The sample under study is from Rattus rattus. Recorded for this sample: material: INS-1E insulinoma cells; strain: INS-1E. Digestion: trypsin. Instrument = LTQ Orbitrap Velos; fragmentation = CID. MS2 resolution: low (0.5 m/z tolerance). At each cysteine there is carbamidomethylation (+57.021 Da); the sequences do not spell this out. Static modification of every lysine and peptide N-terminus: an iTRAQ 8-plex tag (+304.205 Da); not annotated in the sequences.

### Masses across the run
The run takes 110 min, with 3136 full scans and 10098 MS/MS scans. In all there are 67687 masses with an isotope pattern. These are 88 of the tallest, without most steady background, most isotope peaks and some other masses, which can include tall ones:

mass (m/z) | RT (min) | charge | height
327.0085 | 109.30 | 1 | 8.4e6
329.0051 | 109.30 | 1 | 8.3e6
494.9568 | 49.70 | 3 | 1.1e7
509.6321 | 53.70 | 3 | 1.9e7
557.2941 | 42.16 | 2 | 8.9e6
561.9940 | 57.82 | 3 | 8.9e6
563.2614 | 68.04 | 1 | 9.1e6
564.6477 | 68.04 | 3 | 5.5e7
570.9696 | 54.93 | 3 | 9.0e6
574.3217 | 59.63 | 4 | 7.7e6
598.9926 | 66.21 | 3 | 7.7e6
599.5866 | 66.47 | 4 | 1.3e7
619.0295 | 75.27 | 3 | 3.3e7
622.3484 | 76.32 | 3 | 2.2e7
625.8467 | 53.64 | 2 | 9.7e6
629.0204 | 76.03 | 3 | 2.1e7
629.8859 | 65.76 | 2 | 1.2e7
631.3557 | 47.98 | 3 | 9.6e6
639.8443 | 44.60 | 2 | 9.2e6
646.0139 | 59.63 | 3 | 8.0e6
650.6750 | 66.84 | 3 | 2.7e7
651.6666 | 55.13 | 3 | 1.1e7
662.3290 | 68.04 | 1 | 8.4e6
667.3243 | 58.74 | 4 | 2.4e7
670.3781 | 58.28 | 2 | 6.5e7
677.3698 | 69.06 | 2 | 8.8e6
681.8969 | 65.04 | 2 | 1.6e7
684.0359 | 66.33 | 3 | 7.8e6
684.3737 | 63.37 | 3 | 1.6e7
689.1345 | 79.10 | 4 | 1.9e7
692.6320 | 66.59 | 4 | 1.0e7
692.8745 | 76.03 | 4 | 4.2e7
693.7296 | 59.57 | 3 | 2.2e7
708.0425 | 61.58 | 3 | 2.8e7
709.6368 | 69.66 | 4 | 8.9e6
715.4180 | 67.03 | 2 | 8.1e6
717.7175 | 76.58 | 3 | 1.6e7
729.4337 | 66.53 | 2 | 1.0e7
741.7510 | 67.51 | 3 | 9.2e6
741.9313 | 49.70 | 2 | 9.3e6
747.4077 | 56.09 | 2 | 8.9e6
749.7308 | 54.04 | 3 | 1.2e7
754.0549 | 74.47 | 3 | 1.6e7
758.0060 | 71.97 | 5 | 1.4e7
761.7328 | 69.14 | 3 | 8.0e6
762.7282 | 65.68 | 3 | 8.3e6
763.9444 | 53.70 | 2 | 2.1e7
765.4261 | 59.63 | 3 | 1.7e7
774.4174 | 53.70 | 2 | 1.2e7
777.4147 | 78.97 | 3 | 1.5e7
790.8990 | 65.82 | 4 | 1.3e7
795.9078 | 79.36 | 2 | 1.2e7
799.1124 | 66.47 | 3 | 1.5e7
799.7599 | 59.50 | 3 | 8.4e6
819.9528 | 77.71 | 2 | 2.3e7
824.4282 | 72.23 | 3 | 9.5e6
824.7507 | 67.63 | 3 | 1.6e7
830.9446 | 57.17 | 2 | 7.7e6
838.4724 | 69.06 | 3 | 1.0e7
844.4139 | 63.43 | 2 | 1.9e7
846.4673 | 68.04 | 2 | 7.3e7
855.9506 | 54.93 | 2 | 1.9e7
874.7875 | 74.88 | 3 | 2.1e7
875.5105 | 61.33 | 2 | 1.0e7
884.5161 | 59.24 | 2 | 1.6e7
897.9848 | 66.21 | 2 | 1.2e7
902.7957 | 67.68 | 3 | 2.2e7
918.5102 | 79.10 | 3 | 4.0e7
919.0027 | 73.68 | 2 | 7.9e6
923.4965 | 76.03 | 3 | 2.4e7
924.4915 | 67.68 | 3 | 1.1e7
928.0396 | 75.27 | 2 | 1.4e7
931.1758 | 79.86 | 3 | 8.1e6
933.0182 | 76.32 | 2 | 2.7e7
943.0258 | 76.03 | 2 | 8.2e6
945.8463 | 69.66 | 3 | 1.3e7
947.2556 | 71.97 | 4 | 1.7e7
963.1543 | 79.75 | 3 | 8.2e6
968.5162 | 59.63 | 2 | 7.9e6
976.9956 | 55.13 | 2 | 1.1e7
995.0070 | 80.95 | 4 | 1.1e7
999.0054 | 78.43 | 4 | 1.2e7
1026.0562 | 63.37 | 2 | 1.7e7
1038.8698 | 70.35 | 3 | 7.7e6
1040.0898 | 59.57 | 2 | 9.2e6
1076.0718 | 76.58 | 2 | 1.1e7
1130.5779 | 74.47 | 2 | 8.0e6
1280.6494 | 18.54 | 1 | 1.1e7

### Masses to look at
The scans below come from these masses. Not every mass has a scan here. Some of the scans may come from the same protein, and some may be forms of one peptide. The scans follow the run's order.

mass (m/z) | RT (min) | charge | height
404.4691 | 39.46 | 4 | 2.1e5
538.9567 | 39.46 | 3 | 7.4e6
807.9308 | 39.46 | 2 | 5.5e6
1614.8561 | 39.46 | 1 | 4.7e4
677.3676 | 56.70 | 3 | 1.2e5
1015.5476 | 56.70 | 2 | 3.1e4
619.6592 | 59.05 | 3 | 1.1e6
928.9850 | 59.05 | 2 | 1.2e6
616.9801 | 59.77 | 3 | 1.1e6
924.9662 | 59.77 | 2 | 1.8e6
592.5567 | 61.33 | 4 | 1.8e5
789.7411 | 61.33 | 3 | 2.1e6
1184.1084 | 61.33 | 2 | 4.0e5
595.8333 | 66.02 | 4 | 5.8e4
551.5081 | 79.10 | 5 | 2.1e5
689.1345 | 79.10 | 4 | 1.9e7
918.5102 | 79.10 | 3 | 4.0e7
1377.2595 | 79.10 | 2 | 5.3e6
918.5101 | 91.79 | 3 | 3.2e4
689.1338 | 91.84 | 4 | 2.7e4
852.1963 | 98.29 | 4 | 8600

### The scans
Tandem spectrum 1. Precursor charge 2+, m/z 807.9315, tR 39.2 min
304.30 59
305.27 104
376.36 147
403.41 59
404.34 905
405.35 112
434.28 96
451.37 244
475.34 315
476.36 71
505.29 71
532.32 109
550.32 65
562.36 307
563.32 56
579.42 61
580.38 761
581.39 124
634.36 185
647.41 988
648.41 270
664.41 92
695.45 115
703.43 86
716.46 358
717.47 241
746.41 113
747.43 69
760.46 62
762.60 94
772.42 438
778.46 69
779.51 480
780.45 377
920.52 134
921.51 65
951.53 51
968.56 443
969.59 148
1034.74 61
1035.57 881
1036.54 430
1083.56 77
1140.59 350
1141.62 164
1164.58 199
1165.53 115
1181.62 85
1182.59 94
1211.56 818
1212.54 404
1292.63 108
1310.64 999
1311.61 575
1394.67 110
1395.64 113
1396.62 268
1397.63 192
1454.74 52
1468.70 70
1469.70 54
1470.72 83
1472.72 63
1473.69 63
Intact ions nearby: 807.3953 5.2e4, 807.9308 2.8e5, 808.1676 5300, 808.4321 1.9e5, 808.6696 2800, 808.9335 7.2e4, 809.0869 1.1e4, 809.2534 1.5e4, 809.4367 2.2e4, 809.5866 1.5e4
What each peak is: 451.37 y1, 580.38 y2, 695.45 y3, 968.56 y5, 1083.56 y6, 1140.59 y7, 1211.56 y8, 404.34 b1, 475.34 b2, 532.32 b3, 647.41 b4, 920.52 b6, 1035.57 b7, 1164.58 b8, 434.28 y1-NH3, 951.53 y5-NH3, 376.36 a1, 405.35 b1 iso1, 476.36 b2 iso1, 581.39 y2 iso1, 648.41 b4 iso1, 921.51 b6 iso1, 969.59 y5 iso1, 1036.54 b7 iso1, 1141.62 y7 iso1, 1165.53 b8 iso1, 1212.54 y8 iso1
Candidates, best first:
  VAGDCLDEK (near certain, 99%)
From: Leucine-rich repeat-containing protein 59 (Lrrc59, Q5RJR8, Rattus norvegicus)

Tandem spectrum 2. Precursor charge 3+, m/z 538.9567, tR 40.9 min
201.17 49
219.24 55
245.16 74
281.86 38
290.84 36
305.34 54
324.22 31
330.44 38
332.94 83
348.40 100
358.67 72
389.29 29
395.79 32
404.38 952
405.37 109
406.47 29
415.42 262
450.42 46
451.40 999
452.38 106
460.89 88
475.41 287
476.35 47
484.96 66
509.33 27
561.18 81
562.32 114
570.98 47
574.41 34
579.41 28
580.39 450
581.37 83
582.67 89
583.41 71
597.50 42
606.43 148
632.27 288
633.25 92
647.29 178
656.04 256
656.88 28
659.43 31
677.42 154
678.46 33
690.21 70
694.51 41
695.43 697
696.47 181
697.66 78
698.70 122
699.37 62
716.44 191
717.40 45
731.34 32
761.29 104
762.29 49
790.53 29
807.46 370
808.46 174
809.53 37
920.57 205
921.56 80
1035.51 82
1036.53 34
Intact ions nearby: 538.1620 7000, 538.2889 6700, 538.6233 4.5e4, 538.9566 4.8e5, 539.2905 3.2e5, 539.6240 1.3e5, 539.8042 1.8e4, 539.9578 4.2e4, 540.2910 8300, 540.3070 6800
Same neutral mass as scan 1, at another charge, but 2 min later. Recurring here: scan 1's b2, b4, b6, b7, y1, y2 and y3.
What each peak is: 451.40 y1, 580.39 y2, 290.84 y2++, 695.43 y3, 348.40 y3++, 484.96 y5++, 570.98 y7++, 606.43 y8++, 475.41 b2, 647.29 b4, 324.22 b4++, 807.46 b5, 920.57 b6, 460.89 b6++, 1035.51 b7, 582.67 b8++, 677.42 y3-H2O, 790.53 y4-H2O, 509.33 b7-H2O++, 404.38 b1 or b5++, 452.38 y1 iso1, 476.35 b2 iso1, 581.37 y2 iso1, 696.47 y3 iso1, 921.56 b6 iso1, 1036.53 b7 iso1
Candidates, best first:
  VAGDCLDEK (near certain, 99%)
From: Leucine-rich repeat-containing protein 59 (Lrrc59, Q5RJR8, Rattus norvegicus)

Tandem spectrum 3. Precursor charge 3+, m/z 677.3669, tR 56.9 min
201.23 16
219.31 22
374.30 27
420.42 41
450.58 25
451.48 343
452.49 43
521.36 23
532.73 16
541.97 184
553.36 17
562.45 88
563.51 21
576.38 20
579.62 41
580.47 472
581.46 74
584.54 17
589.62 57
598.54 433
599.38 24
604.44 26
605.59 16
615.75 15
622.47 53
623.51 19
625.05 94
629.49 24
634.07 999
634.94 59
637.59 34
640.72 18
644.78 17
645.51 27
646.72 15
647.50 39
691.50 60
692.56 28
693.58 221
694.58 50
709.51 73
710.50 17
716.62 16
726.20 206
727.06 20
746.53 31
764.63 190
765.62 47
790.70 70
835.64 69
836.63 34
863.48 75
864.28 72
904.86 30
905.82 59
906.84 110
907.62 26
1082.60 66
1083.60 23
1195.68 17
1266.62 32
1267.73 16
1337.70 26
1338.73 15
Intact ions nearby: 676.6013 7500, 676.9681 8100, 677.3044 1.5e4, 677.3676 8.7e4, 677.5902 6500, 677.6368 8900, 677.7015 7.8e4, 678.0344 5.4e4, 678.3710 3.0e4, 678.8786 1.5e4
What each peak is: 451.48 y1, 580.47 y2, 693.58 y3, 764.63 y4, 835.64 y5, 420.42 b1, 521.36 b2, 622.47 b3, 709.51 b4, 1082.60 b7, 541.97 b7++, 1195.68 b8, 598.54 b8++, 1266.62 b9, 634.07 b9++, 1337.70 b10, 726.20 b11++, 790.70 b12++, 562.45 y2-H2O, 691.50 b4-H2O, 625.05 b9-H2O++, 452.49 y1 iso1, 581.46 y2 iso1, 623.51 b3 iso1, 692.56 b4-H2O iso1, 694.58 y3 iso1, 710.50 b4 iso1, 765.62 y4 iso1, 836.63 y5 iso1, 1083.60 b7 iso1, 1267.73 b9 iso1, 1338.73 b10 iso1
Candidates, best first:
  DTTSPM[+15.9949]ELAALEK (near certain, 99%)
From: Phosphofurin acidic cluster sorting protein 1 (Pacs1, O88588, Rattus norvegicus)

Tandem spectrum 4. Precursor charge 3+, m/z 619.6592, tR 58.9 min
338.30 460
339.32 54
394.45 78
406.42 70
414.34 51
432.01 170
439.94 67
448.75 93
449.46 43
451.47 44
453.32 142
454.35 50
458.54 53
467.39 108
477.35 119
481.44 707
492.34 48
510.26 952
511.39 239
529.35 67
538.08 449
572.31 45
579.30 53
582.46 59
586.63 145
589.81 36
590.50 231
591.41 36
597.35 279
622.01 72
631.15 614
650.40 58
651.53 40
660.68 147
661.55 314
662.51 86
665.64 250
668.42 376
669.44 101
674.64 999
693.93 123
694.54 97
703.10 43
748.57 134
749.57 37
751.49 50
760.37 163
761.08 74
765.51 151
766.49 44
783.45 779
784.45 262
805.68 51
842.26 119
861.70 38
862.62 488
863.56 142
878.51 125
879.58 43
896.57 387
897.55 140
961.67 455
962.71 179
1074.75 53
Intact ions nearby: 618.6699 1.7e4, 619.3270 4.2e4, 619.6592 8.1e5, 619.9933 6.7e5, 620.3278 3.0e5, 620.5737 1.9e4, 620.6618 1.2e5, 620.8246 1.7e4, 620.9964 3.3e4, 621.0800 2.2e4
What each peak is: 338.30 y2, 453.32 y3, 510.26 y4, 597.35 y5, 668.42 y6, 783.45 y7, 896.57 y8, 448.75 y8++, 406.42 b1, 477.35 b2, 590.50 b3, 661.55 b4, 748.57 b5, 805.68 b6, 862.62 b7, 432.01 b7++, 961.67 b8, 481.44 b8++, 1074.75 b9, 538.08 b9++, 631.15 b11++, 674.64 b12++, 703.10 b13++, 760.37 b14++, 842.26 b15++, 492.34 y4-H2O, 579.30 y5-H2O, 650.40 y6-H2O, 765.51 y7-H2O, 878.51 y8-H2O, 586.63 b10-H2O++, 622.01 b11-H2O++, 665.64 b12-H2O++, 751.49 b14-H2O++, 454.35 y3 iso1, 511.39 y4 iso1, 591.41 b3 iso1, 662.51 b4 iso1, 669.44 y6 iso1, 749.57 b5 iso1, 784.45 y7 iso1, 863.56 b7 iso1, 879.58 y8-H2O iso1, 897.55 y8 iso1, 962.71 b8 iso1
Candidates, best first:
  TALASGGVLDASGDYR (near certain, 99%)
From: Beta-1,4-glucuronyltransferase 1 (B4gat1, D3ZHA1, Rattus norvegicus)

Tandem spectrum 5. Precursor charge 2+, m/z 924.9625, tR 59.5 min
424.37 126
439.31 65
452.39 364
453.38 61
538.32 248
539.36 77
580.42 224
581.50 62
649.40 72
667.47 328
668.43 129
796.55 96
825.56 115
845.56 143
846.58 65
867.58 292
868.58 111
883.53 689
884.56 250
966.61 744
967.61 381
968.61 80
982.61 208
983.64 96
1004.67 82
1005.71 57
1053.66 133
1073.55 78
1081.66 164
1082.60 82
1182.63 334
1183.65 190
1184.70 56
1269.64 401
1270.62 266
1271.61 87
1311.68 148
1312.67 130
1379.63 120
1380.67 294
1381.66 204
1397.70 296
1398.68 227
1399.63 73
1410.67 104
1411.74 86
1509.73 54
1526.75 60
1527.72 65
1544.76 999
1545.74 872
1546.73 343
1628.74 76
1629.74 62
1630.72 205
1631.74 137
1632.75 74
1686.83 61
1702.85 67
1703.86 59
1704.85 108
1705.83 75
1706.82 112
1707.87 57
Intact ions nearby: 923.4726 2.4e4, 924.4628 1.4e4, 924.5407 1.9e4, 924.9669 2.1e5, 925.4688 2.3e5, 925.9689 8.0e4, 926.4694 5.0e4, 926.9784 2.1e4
What each peak is: 439.31 y3, 538.32 y4, 796.55 y6, 867.58 y7, 966.61 y8, 1081.66 y9, 1182.63 y10, 1269.64 y11, 1397.70 y12, 452.39 b1, 580.42 b2, 883.53 b5, 982.61 b6, 1053.66 b7, 1311.68 b9, 1410.67 b10, 1379.63 y12-H2O, 1380.67 y12-NH3, 424.37 a1, 667.47 y5 or b3, 453.38 b1 iso1, 539.36 y4 iso1, 581.50 b2 iso1, 868.58 y7 iso1, 884.56 b5 iso1, 967.61 y8 iso1, 983.64 b6 iso1, 1082.60 y9 iso1, 1183.65 y10 iso1, 1270.62 y11 iso1, 1312.67 b9 iso1, 1381.66 y12-NH3 iso1, 1398.68 y12 iso1, 1411.74 b10 iso1
Candidates, best first:
  FQSTDVAEEVYTR (near certain, 99%)
From: Guanine deaminase (Gda, Q9WTT6, Rattus norvegicus)

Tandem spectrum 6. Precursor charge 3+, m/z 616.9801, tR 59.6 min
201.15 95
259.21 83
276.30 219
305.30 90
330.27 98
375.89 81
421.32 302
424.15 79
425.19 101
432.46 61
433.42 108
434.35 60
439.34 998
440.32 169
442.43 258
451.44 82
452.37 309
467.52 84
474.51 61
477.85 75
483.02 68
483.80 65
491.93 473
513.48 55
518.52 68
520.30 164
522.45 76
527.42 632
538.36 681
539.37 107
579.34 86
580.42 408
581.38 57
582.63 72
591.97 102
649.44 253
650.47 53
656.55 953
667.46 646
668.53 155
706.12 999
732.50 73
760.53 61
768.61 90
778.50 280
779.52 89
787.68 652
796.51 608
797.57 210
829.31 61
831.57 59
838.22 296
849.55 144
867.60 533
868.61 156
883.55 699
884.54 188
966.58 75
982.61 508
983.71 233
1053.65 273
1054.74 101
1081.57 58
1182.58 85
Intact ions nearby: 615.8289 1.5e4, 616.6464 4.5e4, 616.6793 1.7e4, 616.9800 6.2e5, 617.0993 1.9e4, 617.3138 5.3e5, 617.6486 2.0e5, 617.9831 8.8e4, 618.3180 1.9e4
Same neutral mass as scan 5, in a different charge state and at about the same time. Recurring here: scan 5's b6, b7, y3, y4, y6, y7, y8 and y9.
What each peak is: 276.30 y2, 439.34 y3, 538.36 y4, 796.51 y6, 867.60 y7, 966.58 y8, 1081.57 y9, 452.37 b1, 580.42 b2, 768.61 b4, 883.55 b5, 442.43 b5++, 982.61 b6, 491.93 b6++, 1053.65 b7, 527.42 b7++, 656.55 b9++, 706.12 b10++, 787.68 b11++, 838.22 b12++, 259.21 y2-NH3, 421.32 y3-H2O, 520.30 y4-H2O, 849.55 y7-H2O, 483.02 b6-H2O++, 518.52 b7-H2O++, 591.97 y10++ or b8++, 649.44 b3-H2O or y5-H2O, 667.46 y5 or b3, 778.50 b11-H2O++ or y6-H2O, 1182.58 y10 or b8, 440.32 y3 iso1, 539.37 y4 iso1, 581.38 b2 iso1, 797.57 y6 iso1, 868.61 y7 iso1, 884.54 b5 iso1, 983.71 b6 iso1, 1054.74 b7 iso1
Candidates, best first:
  FQSTDVAEEVYTR (near certain, 99%)
From: Guanine deaminase (Gda, Q9WTT6, Rattus norvegicus)

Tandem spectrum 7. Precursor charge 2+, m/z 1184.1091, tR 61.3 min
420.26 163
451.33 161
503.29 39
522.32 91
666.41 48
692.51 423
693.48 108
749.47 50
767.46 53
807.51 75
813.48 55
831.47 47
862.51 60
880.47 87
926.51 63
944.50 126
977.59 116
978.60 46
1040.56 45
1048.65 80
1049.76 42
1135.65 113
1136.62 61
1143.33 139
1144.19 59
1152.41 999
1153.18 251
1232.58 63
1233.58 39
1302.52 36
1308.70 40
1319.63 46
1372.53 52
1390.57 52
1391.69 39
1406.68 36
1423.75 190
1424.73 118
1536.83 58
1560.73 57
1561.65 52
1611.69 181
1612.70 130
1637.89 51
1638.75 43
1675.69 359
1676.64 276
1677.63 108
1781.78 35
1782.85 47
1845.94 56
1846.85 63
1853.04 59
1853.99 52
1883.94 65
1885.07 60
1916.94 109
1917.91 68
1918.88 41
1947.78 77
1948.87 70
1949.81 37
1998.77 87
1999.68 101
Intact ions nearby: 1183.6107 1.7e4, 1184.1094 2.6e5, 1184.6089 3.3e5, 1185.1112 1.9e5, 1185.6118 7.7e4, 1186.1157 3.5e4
What each peak is: 451.33 y1, 522.32 y2, 692.51 y4, 807.51 y5, 977.59 y7, 1048.65 y8, 1135.65 y9, 1423.75 y11, 1536.83 y12, 1637.89 y13, 420.26 b1, 831.47 b4, 944.50 b5, 1232.58 b7, 1319.63 b8, 1390.57 b9, 1560.73 b11, 1675.69 b12, 1845.94 b14, 1916.94 b15, 1406.68 y11-NH3, 1782.85 y14-H2O, 813.48 b4-H2O, 926.51 b5-H2O, 1302.52 b8-NH3, 1372.53 b9-H2O, 693.48 y4 iso1, 978.60 y7 iso1, 1049.76 y8 iso1, 1136.62 y9 iso1, 1233.58 b7 iso1, 1391.69 b9 iso1, 1424.73 y11 iso1, 1561.65 b11 iso1, 1638.75 y13 iso1, 1676.64 b12 iso1, 1846.85 b14 iso1, 1917.91 b15 iso1
Candidates, best first:
  DM[+15.9949]YTICQSAGLDGLAK (near certain, 99%)
From: SPT6 homolog, histone chaperone and transcription elongation factor (Supt6h, F1LR36, Rattus norvegicus)

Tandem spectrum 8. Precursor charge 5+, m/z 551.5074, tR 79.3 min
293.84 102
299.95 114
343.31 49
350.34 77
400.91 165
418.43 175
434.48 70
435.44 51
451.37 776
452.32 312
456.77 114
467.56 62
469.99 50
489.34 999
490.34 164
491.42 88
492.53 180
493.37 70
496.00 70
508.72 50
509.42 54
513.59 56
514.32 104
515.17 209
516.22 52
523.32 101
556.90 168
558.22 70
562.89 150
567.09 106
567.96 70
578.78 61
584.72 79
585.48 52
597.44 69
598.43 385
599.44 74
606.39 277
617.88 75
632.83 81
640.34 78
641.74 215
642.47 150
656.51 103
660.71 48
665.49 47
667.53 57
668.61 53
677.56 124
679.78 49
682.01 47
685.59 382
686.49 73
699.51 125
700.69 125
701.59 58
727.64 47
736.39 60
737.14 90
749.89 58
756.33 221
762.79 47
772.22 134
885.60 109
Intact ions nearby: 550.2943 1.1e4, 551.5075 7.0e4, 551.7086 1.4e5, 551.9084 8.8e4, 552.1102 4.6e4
What each peak is: 451.37 y1, 598.43 y2, 299.95 y2++, 685.59 y3, 556.90 y8++, 606.39 y9++, 677.56 y11++, 418.43 b1, 489.34 b2, 699.51 b4, 772.22 b13++, 667.53 y3-H2O, 885.60 y5 or b16++, 452.32 y1 iso1, 490.34 b2 iso1, 599.44 y2 iso1, 686.49 y3 iso1
Candidates, best first:
  LAPITSDPTEAAAVGAVEASFK (near certain, 99%)
From: Pyruvate kinase (Pkm, A0A8I6G5T6, Rattus norvegicus)

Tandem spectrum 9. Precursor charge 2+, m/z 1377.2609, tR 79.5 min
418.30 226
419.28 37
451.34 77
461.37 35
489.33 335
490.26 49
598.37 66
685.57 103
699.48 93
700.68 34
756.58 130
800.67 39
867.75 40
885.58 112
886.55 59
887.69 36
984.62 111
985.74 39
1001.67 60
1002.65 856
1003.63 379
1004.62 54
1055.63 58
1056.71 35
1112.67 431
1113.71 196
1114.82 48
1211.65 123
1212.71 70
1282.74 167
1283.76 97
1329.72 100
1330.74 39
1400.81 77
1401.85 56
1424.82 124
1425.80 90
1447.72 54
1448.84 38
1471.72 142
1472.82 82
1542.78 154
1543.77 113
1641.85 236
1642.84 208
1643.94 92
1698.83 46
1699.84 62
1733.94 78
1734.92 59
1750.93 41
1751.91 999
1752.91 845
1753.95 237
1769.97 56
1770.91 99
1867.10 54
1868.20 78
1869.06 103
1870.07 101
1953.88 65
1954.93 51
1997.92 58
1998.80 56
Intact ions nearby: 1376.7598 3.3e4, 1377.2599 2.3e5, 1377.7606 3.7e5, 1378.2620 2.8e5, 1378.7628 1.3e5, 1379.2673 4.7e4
Same neutral mass as scan 8, at another charge and at about the same time. Shared peaks include scan 8's b1, b2, b4, y1, y2 and y3.
What each peak is: 451.34 y1, 598.37 y2, 685.57 y3, 756.58 y4, 885.58 y5, 1055.63 y7, 1112.67 y8, 1211.65 y9, 1282.74 y10, 1424.82 y12, 1751.91 y15, 1867.10 y16, 1953.88 y17, 418.30 b1, 489.33 b2, 699.48 b4, 800.67 b5, 1002.65 b7, 1329.72 b10, 1400.81 b11, 1471.72 b12, 1542.78 b13, 1641.85 b14, 1698.83 b15, 1769.97 b16, 1869.06 b17, 1733.94 y15-H2O, 461.37 a2, 984.62 y6 or b7-H2O, 419.28 b1 iso1, 490.26 b2 iso1, 700.68 b4 iso1, 886.55 y5 iso1, 1003.63 b7 iso1, 1056.71 y7 iso1, 1113.71 y8 iso1, 1212.71 y9 iso1, 1283.76 y10 iso1, 1330.74 b10 iso1, 1401.85 b11 iso1, 1425.80 y12 iso1, 1472.82 b12 iso1, 1543.77 b13 iso1, 1642.84 b14 iso1, 1752.91 y15 iso1, 1870.07 b17 iso1, 1954.93 y17 iso1
Candidates, best first:
  LAPITSDPTEAAAVGAVEASFK (near certain, 99%)
From: Pyruvate kinase (Pkm, A0A8I6G5T6, Rattus norvegicus)

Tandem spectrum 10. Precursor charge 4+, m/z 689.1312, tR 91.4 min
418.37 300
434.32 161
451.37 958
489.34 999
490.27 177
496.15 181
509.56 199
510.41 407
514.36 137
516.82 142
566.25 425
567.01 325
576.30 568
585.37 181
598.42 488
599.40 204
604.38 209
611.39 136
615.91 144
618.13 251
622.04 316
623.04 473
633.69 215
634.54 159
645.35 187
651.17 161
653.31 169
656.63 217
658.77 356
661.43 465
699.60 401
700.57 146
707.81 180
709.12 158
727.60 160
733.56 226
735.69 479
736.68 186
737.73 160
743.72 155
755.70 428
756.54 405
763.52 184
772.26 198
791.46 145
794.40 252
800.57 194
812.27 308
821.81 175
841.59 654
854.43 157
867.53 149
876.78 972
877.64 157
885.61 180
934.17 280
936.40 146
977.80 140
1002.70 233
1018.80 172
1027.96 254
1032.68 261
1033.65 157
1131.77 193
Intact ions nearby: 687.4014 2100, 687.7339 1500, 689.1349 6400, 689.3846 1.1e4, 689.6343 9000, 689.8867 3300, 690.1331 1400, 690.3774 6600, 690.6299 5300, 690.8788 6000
The same neutral mass as scan 8, at another charge, but 12 min later. The peaks in common include that scan's b1, b2, b4, b13++, y1 and y2.
What each peak is: 451.37 y1, 598.42 y2, 756.54 y4, 885.61 y5, 876.78 y15++, 934.17 y16++, 977.80 y17++, 418.37 b1, 489.34 b2, 699.60 b4, 800.57 b5, 1002.70 b7, 772.26 b13++, 821.81 b14++, 434.32 y1-NH3, 727.60 b12-H2O++, 867.53 y5-H2O or y15-H2O++, 490.27 b2 iso1, 599.40 y2 iso1, 700.57 b4 iso1
Candidates, best first:
  LAPITSDPTEAAAVGAVEASFK (very likely, 90%)
From: Pyruvate kinase (Pkm, A0A8I6G5T6, Rattus norvegicus)

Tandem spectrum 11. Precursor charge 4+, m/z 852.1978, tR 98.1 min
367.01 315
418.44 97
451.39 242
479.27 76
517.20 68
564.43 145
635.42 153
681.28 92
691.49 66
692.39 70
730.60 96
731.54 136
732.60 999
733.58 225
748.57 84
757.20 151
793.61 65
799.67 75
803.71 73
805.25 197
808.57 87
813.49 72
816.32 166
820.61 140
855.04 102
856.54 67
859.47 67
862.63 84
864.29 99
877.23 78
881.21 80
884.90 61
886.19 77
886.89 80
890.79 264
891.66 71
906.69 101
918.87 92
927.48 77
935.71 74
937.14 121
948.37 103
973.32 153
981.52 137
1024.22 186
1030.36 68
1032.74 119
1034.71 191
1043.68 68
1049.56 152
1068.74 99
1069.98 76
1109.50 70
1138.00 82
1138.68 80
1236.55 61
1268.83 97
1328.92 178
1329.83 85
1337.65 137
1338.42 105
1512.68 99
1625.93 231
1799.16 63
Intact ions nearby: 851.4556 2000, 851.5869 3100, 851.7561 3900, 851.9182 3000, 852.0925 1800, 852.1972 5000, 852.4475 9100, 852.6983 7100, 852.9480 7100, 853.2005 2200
What each peak is: 451.39 y1, 564.43 y2, 635.42 y3, 732.60 y4, 367.01 y4++, 803.71 y5, 1032.74 y7, 731.54 y12++, 805.25 y13++, 418.44 b1, 793.61 b4, 906.69 b5, 1034.71 b6, 1268.83 b8, 692.39 b9++, 757.20 b10++, 1625.93 b11, 813.49 b11++, 973.32 b14++, 1109.50 b17++, 1138.00 b18++, 1337.65 b22++, 1328.92 b22-H2O++, 890.79 b13-H2O++ or y15++, 733.58 y4 iso1
Candidates, best first:
  IVEFLQSFDEITAM[+15.9949]TGDGVNDAPALK (near certain, 99%)
From: Sarcoplasmic/endoplasmic reticulum calcium ATPase 2 (Atp2a2, P11507, Rattus norvegicus)

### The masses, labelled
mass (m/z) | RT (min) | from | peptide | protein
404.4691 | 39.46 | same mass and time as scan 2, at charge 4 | VAGDCLDEK | Lrrc59
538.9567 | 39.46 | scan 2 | VAGDCLDEK | Lrrc59
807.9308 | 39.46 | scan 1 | VAGDCLDEK | Lrrc59
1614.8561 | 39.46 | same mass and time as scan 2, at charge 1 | VAGDCLDEK | Lrrc59
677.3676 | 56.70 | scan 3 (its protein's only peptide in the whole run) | DTTSPM[+15.9949]ELAALEK | Pacs1 (rests on one peptide)
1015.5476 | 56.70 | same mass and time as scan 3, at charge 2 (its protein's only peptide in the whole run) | DTTSPM[+15.9949]ELAALEK | Pacs1 (rests on one peptide)
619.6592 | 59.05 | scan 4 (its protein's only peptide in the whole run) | TALASGGVLDASGDYR | B4gat1 (rests on one peptide)
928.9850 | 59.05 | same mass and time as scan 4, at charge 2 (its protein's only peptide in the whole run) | TALASGGVLDASGDYR | B4gat1 (rests on one peptide)
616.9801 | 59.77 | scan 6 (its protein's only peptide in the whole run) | FQSTDVAEEVYTR | Gda (rests on one peptide)
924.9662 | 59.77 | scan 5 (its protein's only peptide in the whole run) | FQSTDVAEEVYTR | Gda (rests on one peptide)
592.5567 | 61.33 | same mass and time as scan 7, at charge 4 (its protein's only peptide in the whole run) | DM[+15.9949]YTICQSAGLDGLAK | Supt6h (rests on one peptide)
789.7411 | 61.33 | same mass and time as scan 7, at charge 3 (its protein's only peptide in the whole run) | DM[+15.9949]YTICQSAGLDGLAK | Supt6h (rests on one peptide)
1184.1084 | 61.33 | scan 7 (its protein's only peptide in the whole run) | DM[+15.9949]YTICQSAGLDGLAK | Supt6h (rests on one peptide)
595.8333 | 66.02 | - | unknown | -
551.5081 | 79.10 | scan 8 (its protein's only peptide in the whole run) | LAPITSDPTEAAAVGAVEASFK | Pkm (rests on one peptide)
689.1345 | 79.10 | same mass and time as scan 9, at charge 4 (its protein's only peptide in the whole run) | LAPITSDPTEAAAVGAVEASFK | Pkm (rests on one peptide)
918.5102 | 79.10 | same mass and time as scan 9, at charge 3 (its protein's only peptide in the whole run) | LAPITSDPTEAAAVGAVEASFK | Pkm (rests on one peptide)
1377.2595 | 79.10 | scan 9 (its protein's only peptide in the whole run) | LAPITSDPTEAAAVGAVEASFK | Pkm (rests on one peptide)
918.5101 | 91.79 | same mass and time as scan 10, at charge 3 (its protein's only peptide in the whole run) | LAPITSDPTEAAAVGAVEASFK | Pkm (rests on one peptide)
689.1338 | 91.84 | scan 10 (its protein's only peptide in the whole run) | LAPITSDPTEAAAVGAVEASFK | Pkm (rests on one peptide)
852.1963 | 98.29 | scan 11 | IVEFLQSFDEITAM[+15.9949]TGDGVNDAPALK | Atp2a2